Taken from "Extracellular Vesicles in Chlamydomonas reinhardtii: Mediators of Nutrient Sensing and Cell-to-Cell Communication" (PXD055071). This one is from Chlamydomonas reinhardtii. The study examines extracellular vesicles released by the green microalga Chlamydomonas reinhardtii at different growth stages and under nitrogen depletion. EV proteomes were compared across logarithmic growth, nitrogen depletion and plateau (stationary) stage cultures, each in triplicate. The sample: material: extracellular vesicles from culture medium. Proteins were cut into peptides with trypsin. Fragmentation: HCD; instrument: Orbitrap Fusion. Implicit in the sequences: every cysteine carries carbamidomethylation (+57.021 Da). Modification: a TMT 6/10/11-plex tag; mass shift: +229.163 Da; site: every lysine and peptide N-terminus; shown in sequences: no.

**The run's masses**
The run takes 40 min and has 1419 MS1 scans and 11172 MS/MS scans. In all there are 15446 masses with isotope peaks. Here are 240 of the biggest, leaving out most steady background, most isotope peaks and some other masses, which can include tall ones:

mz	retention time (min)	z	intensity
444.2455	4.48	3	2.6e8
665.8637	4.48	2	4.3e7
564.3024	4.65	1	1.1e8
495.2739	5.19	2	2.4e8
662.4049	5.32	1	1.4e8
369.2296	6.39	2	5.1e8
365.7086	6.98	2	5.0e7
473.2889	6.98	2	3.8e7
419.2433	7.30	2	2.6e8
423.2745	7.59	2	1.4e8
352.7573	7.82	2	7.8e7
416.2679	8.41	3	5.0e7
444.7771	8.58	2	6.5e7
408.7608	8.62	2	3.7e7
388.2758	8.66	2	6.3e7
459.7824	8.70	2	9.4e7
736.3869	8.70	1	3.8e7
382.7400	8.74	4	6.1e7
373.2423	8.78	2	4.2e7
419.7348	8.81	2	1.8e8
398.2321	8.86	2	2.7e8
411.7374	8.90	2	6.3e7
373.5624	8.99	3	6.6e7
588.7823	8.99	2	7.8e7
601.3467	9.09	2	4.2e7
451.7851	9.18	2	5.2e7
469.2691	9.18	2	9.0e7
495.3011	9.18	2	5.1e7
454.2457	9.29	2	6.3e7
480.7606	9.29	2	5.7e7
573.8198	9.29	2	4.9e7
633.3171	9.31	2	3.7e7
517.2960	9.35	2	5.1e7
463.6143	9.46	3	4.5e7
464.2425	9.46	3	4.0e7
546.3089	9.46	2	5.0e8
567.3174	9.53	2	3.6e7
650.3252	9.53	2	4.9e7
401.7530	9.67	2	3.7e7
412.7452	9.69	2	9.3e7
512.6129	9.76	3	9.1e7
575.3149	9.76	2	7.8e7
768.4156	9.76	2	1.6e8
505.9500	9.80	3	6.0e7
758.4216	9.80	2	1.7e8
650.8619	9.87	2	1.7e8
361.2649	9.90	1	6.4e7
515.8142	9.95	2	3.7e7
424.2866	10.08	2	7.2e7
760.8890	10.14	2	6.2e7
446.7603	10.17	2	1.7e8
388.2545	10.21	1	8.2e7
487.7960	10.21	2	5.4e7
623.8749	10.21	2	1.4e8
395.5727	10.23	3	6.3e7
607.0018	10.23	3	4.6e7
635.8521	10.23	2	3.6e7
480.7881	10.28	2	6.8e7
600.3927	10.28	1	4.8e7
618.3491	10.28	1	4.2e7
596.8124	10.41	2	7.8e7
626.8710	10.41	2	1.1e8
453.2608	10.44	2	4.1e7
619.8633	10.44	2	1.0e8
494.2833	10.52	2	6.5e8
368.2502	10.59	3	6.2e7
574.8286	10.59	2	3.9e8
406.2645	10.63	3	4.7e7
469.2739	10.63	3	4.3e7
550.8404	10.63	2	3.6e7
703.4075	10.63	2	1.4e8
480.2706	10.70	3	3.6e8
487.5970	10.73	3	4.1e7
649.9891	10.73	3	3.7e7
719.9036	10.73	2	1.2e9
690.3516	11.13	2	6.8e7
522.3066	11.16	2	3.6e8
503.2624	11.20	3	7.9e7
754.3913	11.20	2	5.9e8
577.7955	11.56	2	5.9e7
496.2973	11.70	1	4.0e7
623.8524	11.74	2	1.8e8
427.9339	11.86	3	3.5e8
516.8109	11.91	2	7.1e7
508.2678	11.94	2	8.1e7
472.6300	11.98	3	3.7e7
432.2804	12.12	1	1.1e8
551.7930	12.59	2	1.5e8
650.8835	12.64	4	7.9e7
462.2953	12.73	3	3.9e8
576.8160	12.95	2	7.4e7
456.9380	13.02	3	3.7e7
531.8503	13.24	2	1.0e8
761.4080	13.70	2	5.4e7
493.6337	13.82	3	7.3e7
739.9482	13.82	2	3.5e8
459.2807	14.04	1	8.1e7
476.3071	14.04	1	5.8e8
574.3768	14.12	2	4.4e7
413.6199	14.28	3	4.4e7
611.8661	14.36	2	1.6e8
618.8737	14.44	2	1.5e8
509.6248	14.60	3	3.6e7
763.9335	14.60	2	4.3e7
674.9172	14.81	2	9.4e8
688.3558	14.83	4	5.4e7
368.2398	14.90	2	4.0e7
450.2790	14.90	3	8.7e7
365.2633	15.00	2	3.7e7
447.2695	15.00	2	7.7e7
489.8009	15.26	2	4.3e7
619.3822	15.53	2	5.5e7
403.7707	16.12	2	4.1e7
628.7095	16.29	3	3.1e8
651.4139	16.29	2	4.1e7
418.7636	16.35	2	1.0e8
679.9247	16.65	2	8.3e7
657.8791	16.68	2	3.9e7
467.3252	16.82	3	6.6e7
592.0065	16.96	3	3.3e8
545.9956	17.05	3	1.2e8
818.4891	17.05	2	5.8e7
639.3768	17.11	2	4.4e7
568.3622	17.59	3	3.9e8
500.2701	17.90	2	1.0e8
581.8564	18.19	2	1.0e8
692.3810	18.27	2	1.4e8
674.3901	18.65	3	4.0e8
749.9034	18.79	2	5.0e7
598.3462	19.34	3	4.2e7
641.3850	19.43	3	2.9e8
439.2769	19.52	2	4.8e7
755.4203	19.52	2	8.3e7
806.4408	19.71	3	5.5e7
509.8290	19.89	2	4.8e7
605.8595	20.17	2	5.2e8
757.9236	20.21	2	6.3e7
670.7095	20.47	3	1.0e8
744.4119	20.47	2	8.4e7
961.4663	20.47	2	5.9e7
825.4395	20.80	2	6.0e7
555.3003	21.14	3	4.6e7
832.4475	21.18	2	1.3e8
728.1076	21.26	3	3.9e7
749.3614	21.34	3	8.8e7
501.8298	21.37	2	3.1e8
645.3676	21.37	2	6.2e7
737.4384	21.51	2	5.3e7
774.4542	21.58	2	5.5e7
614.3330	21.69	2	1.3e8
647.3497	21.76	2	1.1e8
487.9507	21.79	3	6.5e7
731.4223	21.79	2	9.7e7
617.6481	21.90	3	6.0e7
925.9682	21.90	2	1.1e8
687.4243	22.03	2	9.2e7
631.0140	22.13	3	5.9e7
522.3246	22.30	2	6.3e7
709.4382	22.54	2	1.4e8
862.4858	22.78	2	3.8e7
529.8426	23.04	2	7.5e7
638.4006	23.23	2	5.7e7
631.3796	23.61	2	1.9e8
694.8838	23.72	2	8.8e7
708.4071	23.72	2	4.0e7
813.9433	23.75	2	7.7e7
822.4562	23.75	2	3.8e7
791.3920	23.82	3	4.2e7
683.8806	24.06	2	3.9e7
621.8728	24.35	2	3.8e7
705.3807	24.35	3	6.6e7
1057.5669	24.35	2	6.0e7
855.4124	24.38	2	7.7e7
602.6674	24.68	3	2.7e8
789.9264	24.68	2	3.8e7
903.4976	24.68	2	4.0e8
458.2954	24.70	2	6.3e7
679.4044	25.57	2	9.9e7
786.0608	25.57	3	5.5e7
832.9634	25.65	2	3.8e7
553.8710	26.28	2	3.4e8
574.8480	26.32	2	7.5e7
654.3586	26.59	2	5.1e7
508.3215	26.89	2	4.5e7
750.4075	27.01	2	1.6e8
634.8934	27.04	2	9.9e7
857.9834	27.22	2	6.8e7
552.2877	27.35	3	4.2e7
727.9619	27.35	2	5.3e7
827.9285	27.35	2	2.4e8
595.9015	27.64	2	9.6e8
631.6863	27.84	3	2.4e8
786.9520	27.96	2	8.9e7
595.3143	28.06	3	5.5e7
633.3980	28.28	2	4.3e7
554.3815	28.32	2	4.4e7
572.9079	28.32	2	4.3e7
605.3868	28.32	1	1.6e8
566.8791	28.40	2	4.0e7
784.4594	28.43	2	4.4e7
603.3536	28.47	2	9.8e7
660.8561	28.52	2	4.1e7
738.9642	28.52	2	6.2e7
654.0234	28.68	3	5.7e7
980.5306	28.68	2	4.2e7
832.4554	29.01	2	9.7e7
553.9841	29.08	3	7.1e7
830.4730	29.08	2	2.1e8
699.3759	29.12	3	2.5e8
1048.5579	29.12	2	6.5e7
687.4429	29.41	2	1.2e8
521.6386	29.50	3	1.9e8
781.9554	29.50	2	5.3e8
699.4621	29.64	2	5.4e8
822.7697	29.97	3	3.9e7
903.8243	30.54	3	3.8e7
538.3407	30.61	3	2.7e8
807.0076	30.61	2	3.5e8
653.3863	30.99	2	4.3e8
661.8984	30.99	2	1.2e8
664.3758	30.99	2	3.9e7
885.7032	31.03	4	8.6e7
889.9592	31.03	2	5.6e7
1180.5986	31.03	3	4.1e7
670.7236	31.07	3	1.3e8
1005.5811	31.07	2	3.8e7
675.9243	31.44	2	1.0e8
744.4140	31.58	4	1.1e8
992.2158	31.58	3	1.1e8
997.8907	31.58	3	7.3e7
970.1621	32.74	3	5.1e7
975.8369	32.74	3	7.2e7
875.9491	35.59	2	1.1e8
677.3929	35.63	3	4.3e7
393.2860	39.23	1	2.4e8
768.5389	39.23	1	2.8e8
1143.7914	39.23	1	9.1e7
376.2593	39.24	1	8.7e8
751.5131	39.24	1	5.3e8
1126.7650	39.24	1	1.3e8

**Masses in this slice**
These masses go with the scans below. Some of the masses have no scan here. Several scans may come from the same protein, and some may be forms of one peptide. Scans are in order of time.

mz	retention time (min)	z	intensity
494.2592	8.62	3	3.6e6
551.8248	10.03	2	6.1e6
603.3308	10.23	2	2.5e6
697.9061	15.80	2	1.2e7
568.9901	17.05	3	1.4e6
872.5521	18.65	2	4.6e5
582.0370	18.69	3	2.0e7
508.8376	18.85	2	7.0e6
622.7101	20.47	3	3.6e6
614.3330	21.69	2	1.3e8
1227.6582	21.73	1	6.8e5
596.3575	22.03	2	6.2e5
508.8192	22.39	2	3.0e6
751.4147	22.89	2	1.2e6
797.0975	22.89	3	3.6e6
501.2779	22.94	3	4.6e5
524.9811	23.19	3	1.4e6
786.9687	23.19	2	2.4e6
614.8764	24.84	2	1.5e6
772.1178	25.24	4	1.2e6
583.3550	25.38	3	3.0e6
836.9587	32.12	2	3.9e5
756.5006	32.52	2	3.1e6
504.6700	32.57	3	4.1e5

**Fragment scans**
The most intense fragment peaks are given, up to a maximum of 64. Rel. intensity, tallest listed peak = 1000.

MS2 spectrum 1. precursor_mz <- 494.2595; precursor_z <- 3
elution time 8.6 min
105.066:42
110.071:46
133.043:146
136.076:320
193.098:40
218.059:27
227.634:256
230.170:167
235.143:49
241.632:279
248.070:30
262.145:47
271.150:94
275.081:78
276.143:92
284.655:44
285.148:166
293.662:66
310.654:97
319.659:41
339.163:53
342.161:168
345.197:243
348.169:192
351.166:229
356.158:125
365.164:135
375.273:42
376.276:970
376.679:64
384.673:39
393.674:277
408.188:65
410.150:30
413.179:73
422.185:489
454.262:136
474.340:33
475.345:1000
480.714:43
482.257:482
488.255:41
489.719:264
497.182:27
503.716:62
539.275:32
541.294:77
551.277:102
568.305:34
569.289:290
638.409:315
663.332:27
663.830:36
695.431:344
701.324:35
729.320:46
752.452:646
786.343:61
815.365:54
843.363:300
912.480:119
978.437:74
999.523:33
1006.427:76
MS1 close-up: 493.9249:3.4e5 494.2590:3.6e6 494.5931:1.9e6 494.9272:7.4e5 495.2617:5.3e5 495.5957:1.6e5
Possible peptides:
- DHSCGGYVK	99%
Protein: Fungal lipase-type domain-containing protein (CHLRE_09g390615v5, A0A2K3DE56)
Peak identities: 376.276 is y1, 475.345 is y2, 638.409 is y3, 695.431 is y4, 752.452 is y5, 912.480 is y6, 999.523 is y7, 345.197 is b1, 482.257 is b2, 241.632 is b2^2, 569.289 is b3, 285.148 is b3^2, 729.320 is b4, 365.164 is b4^2, 786.343 is b5, 393.674 is b5^2, 843.363 is b6, 422.185 is b6^2, 1006.427 is b7, 503.716 is b7^2, 551.277 is b3-H2O, 276.143 is b3-H2O^2, 356.158 is b4-H2O^2, 384.673 is b5-H2O^2, 413.179 is b6-H2O^2, 454.262 is a2, 541.294 is a3, 701.324 is a4, 815.365 is a6, 978.437 is a7, 488.255 is precursor-H2O^3, 218.059 is CG internal, 248.070 is SC internal, 275.081 is CGG internal, 110.071 is imm(H), 133.043 is imm(C(cam)), 136.076 is imm(Y), 230.170 is cleaved tag

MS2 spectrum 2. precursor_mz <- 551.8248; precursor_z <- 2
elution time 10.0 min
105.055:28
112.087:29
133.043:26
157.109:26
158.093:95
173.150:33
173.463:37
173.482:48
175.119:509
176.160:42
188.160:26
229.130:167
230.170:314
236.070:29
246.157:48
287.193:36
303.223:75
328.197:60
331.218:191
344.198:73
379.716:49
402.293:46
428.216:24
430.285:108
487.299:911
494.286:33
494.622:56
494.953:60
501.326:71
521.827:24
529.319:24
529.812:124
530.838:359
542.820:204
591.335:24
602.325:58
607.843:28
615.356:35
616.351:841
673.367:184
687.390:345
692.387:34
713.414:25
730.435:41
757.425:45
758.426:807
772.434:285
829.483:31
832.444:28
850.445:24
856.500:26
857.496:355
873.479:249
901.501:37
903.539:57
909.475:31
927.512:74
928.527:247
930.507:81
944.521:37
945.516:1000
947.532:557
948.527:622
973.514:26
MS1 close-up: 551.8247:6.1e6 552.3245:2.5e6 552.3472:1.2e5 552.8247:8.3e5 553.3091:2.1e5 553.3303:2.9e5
Possible peptides:
- TVADAAVAR	99%
Protein: Uncharacterized protein (CHLRE_06g275650v5, A8HVA6)
Peak identities: 175.119 is y1, 246.157 is y2, 487.299 is y5, 602.325 is y6, 673.367 is y7, 772.434 is y8, 331.218 is b1, 430.285 is b2, 501.326 is b3, 616.351 is b4, 687.390 is b5, 758.426 is b6, 857.496 is b7, 928.527 is b8, 157.109 is y1-H2O, 158.093 is y1-NH3, 229.130 is y2-NH3, 328.197 is y3-NH3, 303.223 is a1, 402.293 is a2, 730.435 is a6, 542.820 is precursor-H2O^2, 112.087 is imm(R-NH3), 230.170 is cleaved tag

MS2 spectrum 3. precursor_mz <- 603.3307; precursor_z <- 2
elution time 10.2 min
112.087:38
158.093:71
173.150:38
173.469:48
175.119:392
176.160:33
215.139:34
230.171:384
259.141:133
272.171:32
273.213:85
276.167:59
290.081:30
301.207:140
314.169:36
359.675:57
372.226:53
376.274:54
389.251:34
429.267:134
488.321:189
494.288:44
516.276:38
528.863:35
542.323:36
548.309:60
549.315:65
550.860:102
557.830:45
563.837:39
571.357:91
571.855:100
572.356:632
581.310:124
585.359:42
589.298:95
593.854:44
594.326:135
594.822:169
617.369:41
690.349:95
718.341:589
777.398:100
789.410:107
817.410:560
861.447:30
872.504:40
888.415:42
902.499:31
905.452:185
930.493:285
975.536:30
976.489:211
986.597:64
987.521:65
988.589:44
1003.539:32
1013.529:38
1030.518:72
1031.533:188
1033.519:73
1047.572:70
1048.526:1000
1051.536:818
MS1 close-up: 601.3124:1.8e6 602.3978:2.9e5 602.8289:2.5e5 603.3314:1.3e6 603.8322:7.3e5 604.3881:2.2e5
Possible peptides:
- AQCEVLTR	99%
Protein: Aspartate aminotransferase (CHLRE_09g387726v5, A8J129)
Peak identities: 175.119 is y1, 276.167 is y2, 389.251 is y3, 488.321 is y4, 617.369 is y5, 777.398 is y6, 905.452 is y7, 301.207 is b1, 429.267 is b2, 589.298 is b3, 718.341 is b4, 817.410 is b5, 930.493 is b6, 1031.533 is b7, 158.093 is y1-NH3, 259.141 is y2-NH3, 372.226 is y3-NH3, 1013.529 is b7-H2O, 273.213 is a1, 690.349 is a4, 789.410 is a5, 902.499 is a6, 594.326 is precursor-H2O^2, 594.822 is precursor-NH3^2, 215.139 is LT internal, 290.081 is CE internal, 112.087 is imm(R-NH3), 230.171 is cleaved tag

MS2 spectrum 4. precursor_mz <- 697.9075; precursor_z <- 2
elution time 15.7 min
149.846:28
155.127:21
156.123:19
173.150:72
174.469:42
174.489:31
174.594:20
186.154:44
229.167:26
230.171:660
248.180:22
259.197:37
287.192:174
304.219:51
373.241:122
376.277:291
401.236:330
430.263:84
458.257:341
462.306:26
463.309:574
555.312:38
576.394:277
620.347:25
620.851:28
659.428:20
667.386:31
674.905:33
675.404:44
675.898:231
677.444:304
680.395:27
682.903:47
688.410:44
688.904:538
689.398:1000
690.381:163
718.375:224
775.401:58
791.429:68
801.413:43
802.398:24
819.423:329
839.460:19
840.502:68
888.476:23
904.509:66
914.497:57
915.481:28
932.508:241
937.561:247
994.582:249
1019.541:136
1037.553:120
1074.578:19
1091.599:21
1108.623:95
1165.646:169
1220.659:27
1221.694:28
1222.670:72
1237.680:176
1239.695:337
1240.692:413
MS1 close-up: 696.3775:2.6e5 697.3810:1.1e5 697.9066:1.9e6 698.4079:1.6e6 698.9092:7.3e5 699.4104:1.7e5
Possible peptides:
- GNGPYTISK	99%
Protein: Fungal lipase-type domain-containing protein (CHLRE_09g390615v5, A0A2K3DE56)
Peak identities: 376.277 is y1, 463.309 is y2, 576.394 is y3, 677.444 is y4, 840.502 is y5, 937.561 is y6, 994.582 is y7, 1108.623 is y8, 287.192 is b1, 401.236 is b2, 458.257 is b3, 555.312 is b4, 718.375 is b5, 819.423 is b6, 932.508 is b7, 1019.541 is b8, 659.428 is y4-H2O, 1091.599 is y8-NH3, 801.413 is b6-H2O, 802.398 is b6-NH3, 914.497 is b7-H2O, 915.481 is b7-NH3, 259.197 is a1, 373.241 is a2, 430.263 is a3, 690.381 is a5, 791.429 is a6, 904.509 is a7, 688.904 is precursor-H2O^2, 689.398 is precursor-NH3^2, 230.171 is cleaved tag

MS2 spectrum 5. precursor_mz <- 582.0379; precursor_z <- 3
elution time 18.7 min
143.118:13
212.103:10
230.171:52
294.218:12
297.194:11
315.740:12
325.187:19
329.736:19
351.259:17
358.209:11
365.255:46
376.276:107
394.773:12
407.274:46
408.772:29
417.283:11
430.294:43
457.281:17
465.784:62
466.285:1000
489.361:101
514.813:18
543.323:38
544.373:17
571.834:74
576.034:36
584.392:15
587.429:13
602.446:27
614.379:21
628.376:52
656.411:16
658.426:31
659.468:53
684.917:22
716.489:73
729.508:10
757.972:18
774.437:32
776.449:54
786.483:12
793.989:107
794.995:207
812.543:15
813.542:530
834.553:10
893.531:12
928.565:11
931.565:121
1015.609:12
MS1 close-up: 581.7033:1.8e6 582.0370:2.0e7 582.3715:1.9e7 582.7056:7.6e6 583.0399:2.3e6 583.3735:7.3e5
Possible peptides:
- KAASDPGGLLK	99%
Protein: Fungal lipase-type domain-containing protein (CHLRE_09g390615v5, A0A2K3DE56)
Peak identities: 376.276 is y1, 489.361 is y2, 602.446 is y3, 659.468 is y4, 716.489 is y5, 813.542 is y6, 407.274 is y6^2, 928.565 is y7, 1015.609 is y8, 587.429 is b1, 294.218 is b1^2, 329.736 is b2^2, 729.508 is b3, 365.255 is b3^2, 408.772 is b4^2, 931.565 is b5, 466.285 is b5^2, 514.813 is b6^2, 543.323 is b7^2, 571.834 is b8^2, 628.376 is b9^2, 684.917 is b10^2, 457.281 is b5-H2O^2, 576.034 is precursor-H2O^3, 212.103 is PGG internal, 325.187 is PGGL internal, 230.171 is cleaved tag

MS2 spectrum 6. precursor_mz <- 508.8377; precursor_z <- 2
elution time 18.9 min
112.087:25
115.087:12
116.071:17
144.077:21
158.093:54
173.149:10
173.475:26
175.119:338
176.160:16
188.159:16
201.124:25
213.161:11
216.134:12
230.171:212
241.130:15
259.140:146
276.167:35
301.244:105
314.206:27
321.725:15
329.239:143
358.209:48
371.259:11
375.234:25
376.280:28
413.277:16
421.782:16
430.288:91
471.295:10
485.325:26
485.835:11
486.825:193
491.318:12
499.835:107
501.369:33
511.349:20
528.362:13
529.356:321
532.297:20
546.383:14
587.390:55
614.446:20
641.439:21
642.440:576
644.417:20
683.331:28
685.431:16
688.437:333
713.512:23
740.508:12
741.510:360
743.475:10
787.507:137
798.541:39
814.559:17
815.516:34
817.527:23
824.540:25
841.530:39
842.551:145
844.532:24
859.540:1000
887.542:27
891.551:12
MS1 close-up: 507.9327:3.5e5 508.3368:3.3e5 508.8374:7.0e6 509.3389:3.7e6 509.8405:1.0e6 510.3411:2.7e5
Possible peptides:
- VTVLVTR	95%
Protein: Small ribosomal subunit protein uS2c (rps2, A0A218N8X3)
Peak identities: 175.119 is y1, 276.167 is y2, 375.234 is y3, 587.390 is y5, 688.437 is y6, 329.239 is b1, 430.288 is b2, 529.356 is b3, 642.440 is b4, 741.510 is b5, 842.551 is b6, 158.093 is y1-NH3, 259.140 is y2-NH3, 358.209 is y3-NH3, 471.295 is y4-NH3, 511.349 is b3-H2O, 824.540 is b6-H2O, 301.244 is a1, 614.446 is a4, 713.512 is a5, 814.559 is a6, 499.835 is precursor-H2O^2, 201.124 is TV internal, 213.161 is VL internal, 314.206 is TVL internal, 413.277 is TVLV internal, 112.087 is imm(R-NH3), 230.171 is cleaved tag

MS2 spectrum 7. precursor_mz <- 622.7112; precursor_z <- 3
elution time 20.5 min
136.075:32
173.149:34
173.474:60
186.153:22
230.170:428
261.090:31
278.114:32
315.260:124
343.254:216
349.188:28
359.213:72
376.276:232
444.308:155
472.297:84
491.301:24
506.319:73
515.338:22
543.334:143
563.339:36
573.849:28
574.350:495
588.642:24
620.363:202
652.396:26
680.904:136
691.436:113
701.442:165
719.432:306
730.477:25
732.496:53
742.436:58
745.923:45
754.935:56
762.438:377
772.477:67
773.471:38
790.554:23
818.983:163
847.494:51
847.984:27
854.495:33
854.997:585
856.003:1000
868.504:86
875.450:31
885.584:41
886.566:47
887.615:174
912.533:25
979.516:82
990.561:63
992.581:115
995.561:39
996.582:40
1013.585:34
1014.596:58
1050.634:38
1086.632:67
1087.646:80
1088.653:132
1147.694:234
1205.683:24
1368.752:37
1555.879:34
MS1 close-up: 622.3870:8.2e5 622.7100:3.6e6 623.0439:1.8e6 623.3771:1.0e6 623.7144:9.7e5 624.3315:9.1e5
Possible peptides:
- IYGGVPM[Dioxidation]PGKK	90%
Protein: Fungal lipase-type domain-containing protein (CHLRE_09g390615v5, A0A2K3DE56)
Peak identities: 376.276 is y1, 790.554 is y3, 887.615 is y4, 444.308 is y4^2, 1050.634 is y5, 1147.694 is y6, 574.350 is y6^2, 652.396 is y8^2, 680.904 is y9^2, 762.438 is y10^2, 343.254 is b1, 506.319 is b2, 563.339 is b3, 620.363 is b4, 719.432 is b5, 979.516 is b7, 745.923 is b10^2, 315.260 is a1, 691.436 is a5, 261.090 is PM[Dioxidation] internal, 278.114 is YGG internal, 136.075 is imm(Y), 230.170 is cleaved tag

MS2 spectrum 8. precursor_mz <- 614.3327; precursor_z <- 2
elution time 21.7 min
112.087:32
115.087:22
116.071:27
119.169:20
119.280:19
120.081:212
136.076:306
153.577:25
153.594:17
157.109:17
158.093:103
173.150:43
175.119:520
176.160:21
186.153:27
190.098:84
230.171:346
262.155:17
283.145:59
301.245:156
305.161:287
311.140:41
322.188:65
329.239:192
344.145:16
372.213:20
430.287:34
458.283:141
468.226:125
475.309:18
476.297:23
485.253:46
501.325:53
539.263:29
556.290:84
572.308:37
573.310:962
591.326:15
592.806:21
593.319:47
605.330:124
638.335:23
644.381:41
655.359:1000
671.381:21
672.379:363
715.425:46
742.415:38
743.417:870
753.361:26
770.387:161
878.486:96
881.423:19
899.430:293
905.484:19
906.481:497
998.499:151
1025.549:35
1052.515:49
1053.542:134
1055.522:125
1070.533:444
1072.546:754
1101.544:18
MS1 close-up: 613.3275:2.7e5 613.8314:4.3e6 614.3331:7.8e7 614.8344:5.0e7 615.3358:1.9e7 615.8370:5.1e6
Possible peptides:
- VEDVAYFR	99%
Protein: Fungal lipase-type domain-containing protein (CHLRE_09g390615v5, A0A2K3DE56)
Peak identities: 175.119 is y1, 322.188 is y2, 485.253 is y3, 556.290 is y4, 655.359 is y5, 770.387 is y6, 899.430 is y7, 329.239 is b1, 458.283 is b2, 573.310 is b3, 672.379 is b4, 743.417 is b5, 906.481 is b6, 1053.542 is b7, 157.109 is y1-H2O, 158.093 is y1-NH3, 305.161 is y2-NH3, 468.226 is y3-NH3, 539.263 is y4-NH3, 638.335 is y5-NH3, 753.361 is y6-NH3, 881.423 is y7-H2O, 301.245 is a1, 430.287 is a2, 644.381 is a4, 715.425 is a5, 878.486 is a6, 1025.549 is a7, 605.330 is precursor-H2O^2, 283.145 is YF-CO internal, 311.140 is YF internal, 344.145 is EDV internal, 112.087 is imm(R-NH3), 120.081 is imm(F), 136.076 is imm(Y), 230.171 is cleaved tag

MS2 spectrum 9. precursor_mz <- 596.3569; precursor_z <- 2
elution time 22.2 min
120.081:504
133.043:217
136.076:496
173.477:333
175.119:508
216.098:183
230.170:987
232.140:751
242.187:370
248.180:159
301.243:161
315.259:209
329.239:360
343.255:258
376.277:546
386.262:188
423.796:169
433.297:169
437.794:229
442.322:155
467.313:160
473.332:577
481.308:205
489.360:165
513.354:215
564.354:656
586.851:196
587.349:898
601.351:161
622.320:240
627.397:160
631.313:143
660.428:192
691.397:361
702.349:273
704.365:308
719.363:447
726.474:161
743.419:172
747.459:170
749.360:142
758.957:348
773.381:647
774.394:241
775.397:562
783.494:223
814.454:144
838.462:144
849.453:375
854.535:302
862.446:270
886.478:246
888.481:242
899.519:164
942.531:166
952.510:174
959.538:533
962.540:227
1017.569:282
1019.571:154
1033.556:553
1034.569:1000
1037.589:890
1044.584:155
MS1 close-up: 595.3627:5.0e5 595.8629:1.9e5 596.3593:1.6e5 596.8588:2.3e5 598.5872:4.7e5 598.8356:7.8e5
Possible peptides:
- LNLGVGAYR	99%
Protein: Aspartate aminotransferase (CHLRE_09g387726v5, A8J129)
Peak identities: 175.119 is y1, 849.453 is y8, 343.255 is b1, 627.397 is b4, 726.474 is b5, 783.494 is b6, 854.535 is b7, 315.259 is a1, 587.349 is precursor-H2O^2, 136.076 is imm(Y), 230.170 is cleaved tag

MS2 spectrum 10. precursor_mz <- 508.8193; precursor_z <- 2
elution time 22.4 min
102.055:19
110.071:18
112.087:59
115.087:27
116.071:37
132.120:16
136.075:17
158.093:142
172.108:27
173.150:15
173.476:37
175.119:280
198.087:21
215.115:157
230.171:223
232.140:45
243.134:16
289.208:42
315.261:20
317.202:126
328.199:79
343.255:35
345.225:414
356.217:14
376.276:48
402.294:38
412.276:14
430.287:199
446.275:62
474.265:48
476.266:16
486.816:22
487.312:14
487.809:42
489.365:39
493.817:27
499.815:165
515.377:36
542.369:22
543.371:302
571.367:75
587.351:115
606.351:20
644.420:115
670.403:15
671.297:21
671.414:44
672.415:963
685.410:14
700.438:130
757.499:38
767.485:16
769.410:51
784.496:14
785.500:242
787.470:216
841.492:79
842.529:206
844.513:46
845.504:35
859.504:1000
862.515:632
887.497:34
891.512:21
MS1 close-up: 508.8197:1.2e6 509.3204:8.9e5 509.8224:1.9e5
Possible peptides:
- SLLELGR	99%
Protein: Complex 1 LYR protein domain-containing protein (CHLRE_08g382850v5, A8IZ28)
Peak identities: 175.119 is y1, 232.140 is y2, 345.225 is y3, 474.265 is y4, 587.351 is y5, 700.438 is y6, 317.202 is b1, 430.287 is b2, 543.371 is b3, 672.415 is b4, 785.500 is b5, 842.529 is b6, 158.093 is y1-NH3, 215.115 is y2-NH3, 328.199 is y3-NH3, 412.276 is b2-H2O, 767.485 is b5-H2O, 289.208 is a1, 402.294 is a2, 515.377 is a3, 644.420 is a4, 757.499 is a5, 499.815 is precursor-H2O^2, 243.134 is LE internal, 356.217 is LLE internal, 102.055 is imm(E), 112.087 is imm(R-NH3), 230.171 is cleaved tag

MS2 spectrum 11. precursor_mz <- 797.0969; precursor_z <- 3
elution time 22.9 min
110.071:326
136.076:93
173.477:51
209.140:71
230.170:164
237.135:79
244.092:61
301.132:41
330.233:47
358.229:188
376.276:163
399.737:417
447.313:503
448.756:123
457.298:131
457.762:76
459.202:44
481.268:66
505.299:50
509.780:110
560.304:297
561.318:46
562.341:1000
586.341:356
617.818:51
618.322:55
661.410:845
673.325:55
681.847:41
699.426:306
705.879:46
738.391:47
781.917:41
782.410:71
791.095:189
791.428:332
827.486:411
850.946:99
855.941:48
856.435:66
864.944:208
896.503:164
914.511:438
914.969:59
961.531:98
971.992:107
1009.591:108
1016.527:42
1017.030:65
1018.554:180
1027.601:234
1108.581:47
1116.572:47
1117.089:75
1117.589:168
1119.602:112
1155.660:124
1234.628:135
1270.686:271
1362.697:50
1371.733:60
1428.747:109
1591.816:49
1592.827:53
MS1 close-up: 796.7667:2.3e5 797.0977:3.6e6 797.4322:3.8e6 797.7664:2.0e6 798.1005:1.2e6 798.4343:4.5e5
Possible peptides:
- QVELQSLQDTGYHVDAK	99%
Protein: Fungal lipase-type domain-containing protein (CHLRE_09g390615v5, A0A2K3DE56)
Peak identities: 376.276 is y1, 447.313 is y2, 562.341 is y3, 661.410 is y4, 399.737 is y5^2, 961.531 is y6, 481.268 is y6^2, 1018.554 is y7, 509.780 is y7^2, 1119.602 is y8, 560.304 is y8^2, 1234.628 is y9, 617.818 is y9^2, 1362.697 is y10, 681.847 is y10^2, 738.391 is y11^2, 1016.527 is y16^2, 358.229 is b1, 457.298 is b2, 586.341 is b3, 699.426 is b4, 827.486 is b5, 914.511 is b6, 1027.601 is b7, 1155.660 is b8, 1270.686 is b9, 1371.733 is b10, 1428.747 is b11, 1591.816 is b12, 864.944 is b13^2, 971.992 is b15^2, 896.503 is b6-H2O, 1009.591 is b7-H2O, 855.941 is b13-H2O^2, 856.435 is b13-NH3^2, 330.233 is a1, 791.095 is precursor-H2O^3, 791.428 is precursor-NH3^3, 209.140 is HV-CO internal, 237.135 is HV internal, 244.092 is QD internal, 301.132 is YH internal, 459.202 is TGYH internal, 110.071 is imm(H), 136.076 is imm(Y), 230.170 is cleaved tag, 618.322 is y9^2 M+1, 1017.030 is y16^2 M+1, 1592.827 is b12 M+1

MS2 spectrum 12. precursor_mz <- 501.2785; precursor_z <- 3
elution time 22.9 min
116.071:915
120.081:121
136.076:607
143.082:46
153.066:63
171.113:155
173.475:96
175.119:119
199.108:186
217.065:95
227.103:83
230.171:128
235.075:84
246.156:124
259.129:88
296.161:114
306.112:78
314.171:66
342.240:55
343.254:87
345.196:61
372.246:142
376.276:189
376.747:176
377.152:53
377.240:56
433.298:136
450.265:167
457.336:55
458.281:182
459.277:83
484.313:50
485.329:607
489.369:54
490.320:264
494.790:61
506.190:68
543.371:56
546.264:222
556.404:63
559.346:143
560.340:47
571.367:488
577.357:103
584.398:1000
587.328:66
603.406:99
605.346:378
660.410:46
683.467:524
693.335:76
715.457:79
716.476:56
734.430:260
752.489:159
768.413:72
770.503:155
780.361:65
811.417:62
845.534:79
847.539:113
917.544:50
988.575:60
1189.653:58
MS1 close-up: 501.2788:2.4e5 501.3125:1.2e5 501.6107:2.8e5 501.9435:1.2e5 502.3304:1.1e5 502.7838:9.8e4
Possible peptides:
- AALVVSM[Oxidation]AAEPTP	99%
Protein: Fungal lipase-type domain-containing protein (CHLRE_09g390615v5, A0A2K3DE56)
Peak identities: 116.071 is y1, 314.171 is y3, 372.246 is b2, 485.329 is b3, 584.398 is b4, 683.467 is b5, 770.503 is b6, 988.575 is b8, 199.108 is y2-H2O, 296.161 is y3-H2O, 752.489 is b6-H2O, 457.336 is a3, 556.404 is a4, 306.112 is SM[Oxidation]A internal, 377.152 is SM[Oxidation]AA internal, 230.171 is cleaved tag

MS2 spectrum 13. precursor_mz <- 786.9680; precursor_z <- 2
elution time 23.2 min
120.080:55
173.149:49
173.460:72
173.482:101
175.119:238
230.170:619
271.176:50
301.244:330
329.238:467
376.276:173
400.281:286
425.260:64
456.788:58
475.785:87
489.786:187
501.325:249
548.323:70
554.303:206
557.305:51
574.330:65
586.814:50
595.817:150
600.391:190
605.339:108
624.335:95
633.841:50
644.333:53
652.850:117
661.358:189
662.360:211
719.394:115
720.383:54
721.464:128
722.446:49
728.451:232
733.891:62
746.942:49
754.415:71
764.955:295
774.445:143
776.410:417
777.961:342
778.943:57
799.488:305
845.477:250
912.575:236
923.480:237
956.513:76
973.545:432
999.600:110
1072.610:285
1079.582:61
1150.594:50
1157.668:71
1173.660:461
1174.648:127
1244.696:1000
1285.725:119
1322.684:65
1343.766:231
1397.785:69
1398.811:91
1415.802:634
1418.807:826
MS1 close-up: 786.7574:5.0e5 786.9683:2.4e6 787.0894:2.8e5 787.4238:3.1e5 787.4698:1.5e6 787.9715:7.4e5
Possible peptides:
- VATVQALSGTGALR	99%
Protein: Aspartate aminotransferase (CHLRE_09g387726v5, A8J129)
Peak identities: 175.119 is y1, 574.330 is y6, 661.358 is y7, 774.445 is y8, 845.477 is y9, 973.545 is y10, 1072.610 is y11, 1173.660 is y12, 1244.696 is y13, 329.238 is b1, 400.281 is b2, 501.325 is b3, 600.391 is b4, 728.451 is b5, 799.488 is b6, 912.575 is b7, 999.600 is b8, 1157.668 is b10, 1285.725 is b12, 1398.811 is b13, 271.176 is y2-NH3, 557.305 is y6-NH3, 644.333 is y7-NH3, 956.513 is y10-NH3, 301.244 is a1, 777.961 is precursor-H2O^2, 230.170 is cleaved tag

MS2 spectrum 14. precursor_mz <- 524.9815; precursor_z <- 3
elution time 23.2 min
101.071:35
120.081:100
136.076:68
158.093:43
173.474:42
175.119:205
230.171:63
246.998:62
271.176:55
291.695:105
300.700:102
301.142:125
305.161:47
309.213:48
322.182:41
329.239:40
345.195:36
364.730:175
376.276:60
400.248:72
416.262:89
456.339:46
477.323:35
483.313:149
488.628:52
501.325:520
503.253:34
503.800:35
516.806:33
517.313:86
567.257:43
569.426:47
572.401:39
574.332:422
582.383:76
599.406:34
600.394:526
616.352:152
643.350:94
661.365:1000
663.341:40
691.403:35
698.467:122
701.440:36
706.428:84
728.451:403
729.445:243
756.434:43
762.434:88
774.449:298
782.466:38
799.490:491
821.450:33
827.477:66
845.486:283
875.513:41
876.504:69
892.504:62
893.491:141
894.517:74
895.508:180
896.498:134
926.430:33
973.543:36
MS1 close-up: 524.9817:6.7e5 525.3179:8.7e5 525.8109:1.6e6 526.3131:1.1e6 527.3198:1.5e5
The same neutral mass as scan 13, at another charge and at about the same time. The peaks in common include that scan's b5, b6, y1, y6, y7, y8, y9 and y10.
Possible peptides:
- VATVQALSGTGALR	99%
Protein: Aspartate aminotransferase (CHLRE_09g387726v5, A8J129)
Peak identities: 175.119 is y1, 416.262 is y4, 517.313 is y5, 574.332 is y6, 661.365 is y7, 774.449 is y8, 845.486 is y9, 973.543 is y10, 329.239 is b1, 501.325 is b3, 600.394 is b4, 728.451 is b5, 799.490 is b6, 158.093 is y1-NH3, 271.176 is y2-NH3, 643.350 is y7-H2O, 322.182 is y7-H2O^2, 756.434 is y8-H2O, 827.477 is y9-H2O, 483.313 is b3-H2O, 582.383 is b4-H2O, 782.466 is b6-NH3, 572.401 is a4, 101.071 is imm(Q), 230.171 is cleaved tag

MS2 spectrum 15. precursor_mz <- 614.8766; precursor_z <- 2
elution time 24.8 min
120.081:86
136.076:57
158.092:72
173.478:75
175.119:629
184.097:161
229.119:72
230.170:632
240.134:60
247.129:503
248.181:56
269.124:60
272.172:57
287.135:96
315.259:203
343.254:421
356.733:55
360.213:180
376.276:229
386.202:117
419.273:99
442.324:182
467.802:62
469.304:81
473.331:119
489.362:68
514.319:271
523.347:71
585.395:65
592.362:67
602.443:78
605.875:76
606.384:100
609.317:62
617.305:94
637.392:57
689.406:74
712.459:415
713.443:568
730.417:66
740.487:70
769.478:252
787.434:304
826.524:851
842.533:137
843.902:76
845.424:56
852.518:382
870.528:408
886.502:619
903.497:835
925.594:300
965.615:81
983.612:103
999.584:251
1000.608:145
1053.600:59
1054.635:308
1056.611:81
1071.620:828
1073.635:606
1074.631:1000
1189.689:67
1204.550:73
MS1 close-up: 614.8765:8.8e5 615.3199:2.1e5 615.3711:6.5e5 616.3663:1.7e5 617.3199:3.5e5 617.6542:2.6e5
Possible peptides:
- LVGDVLVER	99%
Protein: Prefoldin subunit 2 (CHLRE_07g342250v5, A0A2K3DKL0)
Peak identities: 175.119 is y1, 730.417 is y6, 787.434 is y7, 886.502 is y8, 343.254 is b1, 442.324 is b2, 713.443 is b5, 826.524 is b6, 925.594 is b7, 1054.635 is b8, 158.092 is y1-NH3, 287.135 is y2-NH3, 386.202 is y3-NH3, 315.259 is a1, 605.875 is precursor-H2O^2, 230.170 is cleaved tag

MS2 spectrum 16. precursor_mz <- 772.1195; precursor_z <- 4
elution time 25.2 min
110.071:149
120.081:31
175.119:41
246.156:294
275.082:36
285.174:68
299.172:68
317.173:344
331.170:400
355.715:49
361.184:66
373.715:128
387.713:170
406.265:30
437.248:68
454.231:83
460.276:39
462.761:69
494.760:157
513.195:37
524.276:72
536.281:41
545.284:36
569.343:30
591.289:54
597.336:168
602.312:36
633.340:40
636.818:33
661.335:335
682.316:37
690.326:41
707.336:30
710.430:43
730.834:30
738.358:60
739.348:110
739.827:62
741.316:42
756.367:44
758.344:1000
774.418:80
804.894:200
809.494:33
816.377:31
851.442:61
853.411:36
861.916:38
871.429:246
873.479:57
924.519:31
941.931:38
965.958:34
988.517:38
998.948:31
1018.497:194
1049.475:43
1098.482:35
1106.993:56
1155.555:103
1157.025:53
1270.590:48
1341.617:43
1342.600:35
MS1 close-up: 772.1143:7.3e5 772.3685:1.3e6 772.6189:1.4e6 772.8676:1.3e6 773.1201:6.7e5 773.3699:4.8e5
Possible peptides:
- M[Oxidation]FHIVDTNCNPGLADHFIPANDDAR	99%
Protein: Small ribosomal subunit protein uS2c (rps2, A0A218N8X3)
Peak identities: 175.119 is y1, 246.156 is y2, 361.184 is y3, 758.344 is y7, 871.429 is y8, 1018.497 is y9, 1155.555 is y10, 1270.590 is y11, 1341.617 is y12, 756.367 is y14^2, 804.894 is y15^2, 861.916 is y16^2, 941.931 is y17^2, 998.948 is y18^2, 1049.475 is y19^2, 1106.993 is y20^2, 524.276 is b2, 661.335 is b3, 331.170 is b3^2, 774.418 is b4, 387.713 is b4^2, 873.479 is b5, 437.248 is b5^2, 988.517 is b6, 494.760 is b6^2, 545.284 is b7^2, 602.312 is b8^2, 682.316 is b9^2, 739.348 is b10^2, 816.377 is b12^2, 965.958 is b15^2, 741.316 is y7-NH3, 853.411 is y8-H2O, 1098.482 is y20-NH3^2, 460.276 is b2-CH4SO, 597.336 is b3-CH4SO, 809.494 is b5-CH4SO, 924.519 is b6-CH4SO, 536.281 is b7-H2O^2, 730.834 is b10-NH3^2, 633.340 is a3, 275.082 is NC internal, 454.231 is PGLAD internal, 513.195 is PANDD internal, 591.289 is PGLADH internal, 110.071 is imm(H), 120.081 is imm(F)

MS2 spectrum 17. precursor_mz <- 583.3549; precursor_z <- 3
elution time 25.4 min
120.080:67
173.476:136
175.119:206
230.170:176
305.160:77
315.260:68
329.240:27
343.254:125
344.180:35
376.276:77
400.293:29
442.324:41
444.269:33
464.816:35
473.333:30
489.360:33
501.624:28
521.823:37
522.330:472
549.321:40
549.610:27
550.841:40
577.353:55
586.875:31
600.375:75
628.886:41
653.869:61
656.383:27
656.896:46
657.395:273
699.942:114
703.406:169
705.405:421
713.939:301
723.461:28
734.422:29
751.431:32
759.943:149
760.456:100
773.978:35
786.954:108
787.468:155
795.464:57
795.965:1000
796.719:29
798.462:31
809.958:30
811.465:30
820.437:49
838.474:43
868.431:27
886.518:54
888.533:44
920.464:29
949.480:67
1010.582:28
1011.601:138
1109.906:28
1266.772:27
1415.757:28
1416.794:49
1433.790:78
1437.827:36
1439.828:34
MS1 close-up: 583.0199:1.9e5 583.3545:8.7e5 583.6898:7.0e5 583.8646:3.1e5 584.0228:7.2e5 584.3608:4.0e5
Possible peptides:
- IVKEDGVGGLFR	99%
Protein: Mitochondrial substrate carrier protein (CHLRE_16g672650v5, A0A2K3CVN0)
Peak identities: 175.119 is y1, 549.321 is y5, 705.405 is y7, 820.437 is y8, 949.480 is y9, 653.869 is y10^2, 703.406 is y11^2, 343.254 is b1, 442.324 is b2, 400.293 is b3^2, 464.816 is b4^2, 522.330 is b5^2, 550.841 is b6^2, 600.375 is b7^2, 628.886 is b8^2, 657.395 is b9^2, 713.939 is b10^2, 787.468 is b11^2, 305.160 is y2-NH3, 315.260 is a1, 577.353 is precursor-H2O^3, 120.080 is imm(F), 230.170 is cleaved tag

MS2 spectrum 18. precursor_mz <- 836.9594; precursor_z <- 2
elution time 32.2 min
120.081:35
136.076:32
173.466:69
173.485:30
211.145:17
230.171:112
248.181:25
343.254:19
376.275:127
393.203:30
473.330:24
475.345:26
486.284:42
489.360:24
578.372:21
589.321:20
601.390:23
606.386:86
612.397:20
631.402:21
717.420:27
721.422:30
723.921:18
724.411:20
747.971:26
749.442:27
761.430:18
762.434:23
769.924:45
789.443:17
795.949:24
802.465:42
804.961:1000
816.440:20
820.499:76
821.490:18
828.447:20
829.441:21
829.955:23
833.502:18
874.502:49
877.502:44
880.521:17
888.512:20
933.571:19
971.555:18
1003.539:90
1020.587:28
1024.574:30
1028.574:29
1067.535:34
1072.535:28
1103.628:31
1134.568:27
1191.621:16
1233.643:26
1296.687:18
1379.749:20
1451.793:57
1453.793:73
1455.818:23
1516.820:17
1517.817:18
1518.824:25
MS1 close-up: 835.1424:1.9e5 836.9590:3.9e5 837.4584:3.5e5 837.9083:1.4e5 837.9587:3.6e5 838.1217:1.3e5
Possible peptides:
- M[Dioxidation]LM[Oxidation]SIVDMVK	40%
Protein: Fungal lipase-type domain-containing protein (CHLRE_09g390615v5, A0A2K3DE56), if the peptide is right
Peak identities: 376.275 is y1, 475.345 is y2, 606.386 is y3, 721.422 is y4, 933.571 is y6, 1020.587 is y7, 393.203 is b1, 1067.535 is b7, 802.465 is y5-H2O, 589.321 is b3-CH4SO, 789.443 is b5-CH4SO, 888.512 is b6-CH4SO, 1003.539 is b7-CH4SO, 1233.643 is b9-CH4SO, 804.961 is precursor-CH4SO^2, 828.447 is precursor-NH3^2, 230.171 is cleaved tag

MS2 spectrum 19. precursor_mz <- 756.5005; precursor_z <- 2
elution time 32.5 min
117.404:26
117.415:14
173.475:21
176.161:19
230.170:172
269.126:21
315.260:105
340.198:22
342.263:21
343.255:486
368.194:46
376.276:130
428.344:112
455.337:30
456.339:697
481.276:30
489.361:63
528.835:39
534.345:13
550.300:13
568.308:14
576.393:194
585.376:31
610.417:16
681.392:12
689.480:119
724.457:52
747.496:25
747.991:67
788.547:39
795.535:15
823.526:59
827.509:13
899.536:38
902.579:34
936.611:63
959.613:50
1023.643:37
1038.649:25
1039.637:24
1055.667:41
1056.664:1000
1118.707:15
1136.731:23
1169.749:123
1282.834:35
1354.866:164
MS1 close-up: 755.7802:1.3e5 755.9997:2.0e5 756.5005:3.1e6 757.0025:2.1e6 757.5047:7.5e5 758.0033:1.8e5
Possible peptides:
- LIPGNVISLK	99%
Protein: Small ribosomal subunit protein uS2c (rps2, A0A218N8X3)
Peak identities: 376.276 is y1, 489.361 is y2, 576.393 is y3, 689.480 is y4, 788.547 is y5, 959.613 is y7, 1056.664 is y8, 528.835 is y8^2, 1169.749 is y9, 585.376 is y9^2, 343.255 is b1, 456.339 is b2, 610.417 is b4, 724.457 is b5, 823.526 is b6, 936.611 is b7, 1023.643 is b8, 1136.731 is b9, 1038.649 is y8-H2O, 1039.637 is y8-NH3, 1118.707 is b9-H2O, 315.260 is a1, 428.344 is a2, 795.535 is a6, 747.496 is precursor-H2O^2, 747.991 is precursor-NH3^2, 269.126 is PGN internal, 368.194 is PGNV internal, 481.276 is PGNVI internal, 568.308 is PGNVIS internal, 230.170 is cleaved tag

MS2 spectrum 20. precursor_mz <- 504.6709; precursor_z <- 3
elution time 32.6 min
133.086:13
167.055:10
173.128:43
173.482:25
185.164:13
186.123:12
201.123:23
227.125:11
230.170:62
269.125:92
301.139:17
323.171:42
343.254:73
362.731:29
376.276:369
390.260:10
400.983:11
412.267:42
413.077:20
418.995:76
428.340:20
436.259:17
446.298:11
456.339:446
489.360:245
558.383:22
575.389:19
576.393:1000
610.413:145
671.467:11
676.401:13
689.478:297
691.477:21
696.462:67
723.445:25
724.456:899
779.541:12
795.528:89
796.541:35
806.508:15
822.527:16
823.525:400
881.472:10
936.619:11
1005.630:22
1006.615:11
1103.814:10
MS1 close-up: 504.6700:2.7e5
The same neutral mass as scan 19, in a different charge state and at about the same time. The peaks in common include that scan's b2, b4, b5, b6, y1, y2, y3 and y4.
Possible peptides:
- LIPGNVISLK	99%
Protein: Small ribosomal subunit protein uS2c (rps2, A0A218N8X3)
Peak identities: 376.276 is y1, 489.360 is y2, 576.393 is y3, 689.478 is y4, 343.254 is b1, 456.339 is b2, 610.413 is b4, 724.456 is b5, 823.525 is b6, 558.383 is y3-H2O, 671.467 is y4-H2O, 1005.630 is b8-H2O, 1006.615 is b8-NH3, 428.340 is a2, 696.462 is a5, 795.528 is a6, 173.128 is IS-CO internal, 201.123 is IS internal, 269.125 is PGN internal, 230.170 is cleaved tag

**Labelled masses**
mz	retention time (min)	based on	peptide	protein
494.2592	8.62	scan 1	DHSCGGYVK	Fungal lipase-type domain-containing protein (A0A2K3DE56)
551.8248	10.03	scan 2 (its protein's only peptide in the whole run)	TVADAAVAR	Uncharacterized protein (A8HVA6) (rests on one peptide)
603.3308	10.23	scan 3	AQCEVLTR	Aspartate aminotransferase (A8J129)
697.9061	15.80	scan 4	GNGPYTISK	Fungal lipase-type domain-containing protein (A0A2K3DE56)
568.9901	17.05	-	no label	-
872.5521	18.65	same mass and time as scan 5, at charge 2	KAASDPGGLLK	Fungal lipase-type domain-containing protein (A0A2K3DE56)
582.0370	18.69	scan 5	KAASDPGGLLK	Fungal lipase-type domain-containing protein (A0A2K3DE56)
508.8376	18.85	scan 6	VTVLVTR	rps2
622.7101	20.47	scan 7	IYGGVPM[Dioxidation]PGKK	Fungal lipase-type domain-containing protein (A0A2K3DE56)
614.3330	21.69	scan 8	VEDVAYFR	Fungal lipase-type domain-containing protein (A0A2K3DE56)
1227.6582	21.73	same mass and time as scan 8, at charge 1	VEDVAYFR	Fungal lipase-type domain-containing protein (A0A2K3DE56)
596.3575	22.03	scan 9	LNLGVGAYR	Aspartate aminotransferase (A8J129)
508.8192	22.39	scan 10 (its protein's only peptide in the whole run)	SLLELGR	Complex 1 LYR protein domain-containing protein (A8IZ28) (rests on one peptide)
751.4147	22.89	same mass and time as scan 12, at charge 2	AALVVSM[Oxidation]AAEPTP	Fungal lipase-type domain-containing protein (A0A2K3DE56)
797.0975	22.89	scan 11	QVELQSLQDTGYHVDAK	Fungal lipase-type domain-containing protein (A0A2K3DE56)
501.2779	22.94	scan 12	AALVVSM[Oxidation]AAEPTP	Fungal lipase-type domain-containing protein (A0A2K3DE56)
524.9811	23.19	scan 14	VATVQALSGTGALR	Aspartate aminotransferase (A8J129)
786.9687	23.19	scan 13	VATVQALSGTGALR	Aspartate aminotransferase (A8J129)
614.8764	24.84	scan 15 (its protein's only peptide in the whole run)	LVGDVLVER	Prefoldin subunit 2 (A0A2K3DKL0) (rests on one peptide)
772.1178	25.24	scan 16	M[Oxidation]FHIVDTNCNPGLADHFIPANDDAR	rps2
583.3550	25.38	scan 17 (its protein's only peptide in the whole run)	IVKEDGVGGLFR	Mitochondrial substrate carrier protein (A0A2K3CVN0) (rests on one peptide)
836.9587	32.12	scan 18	M[Dioxidation]LM[Oxidation]SIVDMVK (only a guess)	Fungal lipase-type domain-containing protein (A0A2K3DE56), if the peptide is right
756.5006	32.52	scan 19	LIPGNVISLK	rps2
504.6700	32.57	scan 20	LIPGNVISLK	rps2

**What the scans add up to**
- Scans 1, 4, 5, 7, 8, 11 and 12: 7 peptides of Fungal lipase-type domain-containing protein (CHLRE_09g390615v5, A0A2K3DE56). These scans cover residues 117-133, 149-161, 166-173, 283-293, 385-395, 435-443 and 462-470 of its 483 residues. Scan 18 may belong here too.
- Scans 3, 9, 13 and 14: 3 peptides of Aspartate aminotransferase (CHLRE_09g387726v5, A8J129). These scans cover residues 53-61, 120-133 and 387-394 of its 433 residues.
- Scans 6, 16, 19 and 20: 3 peptides of Small ribosomal subunit protein uS2c (rps2, A0A218N8X3). These scans cover residues 29-38, 151-157 and 855-879 of its 910 residues.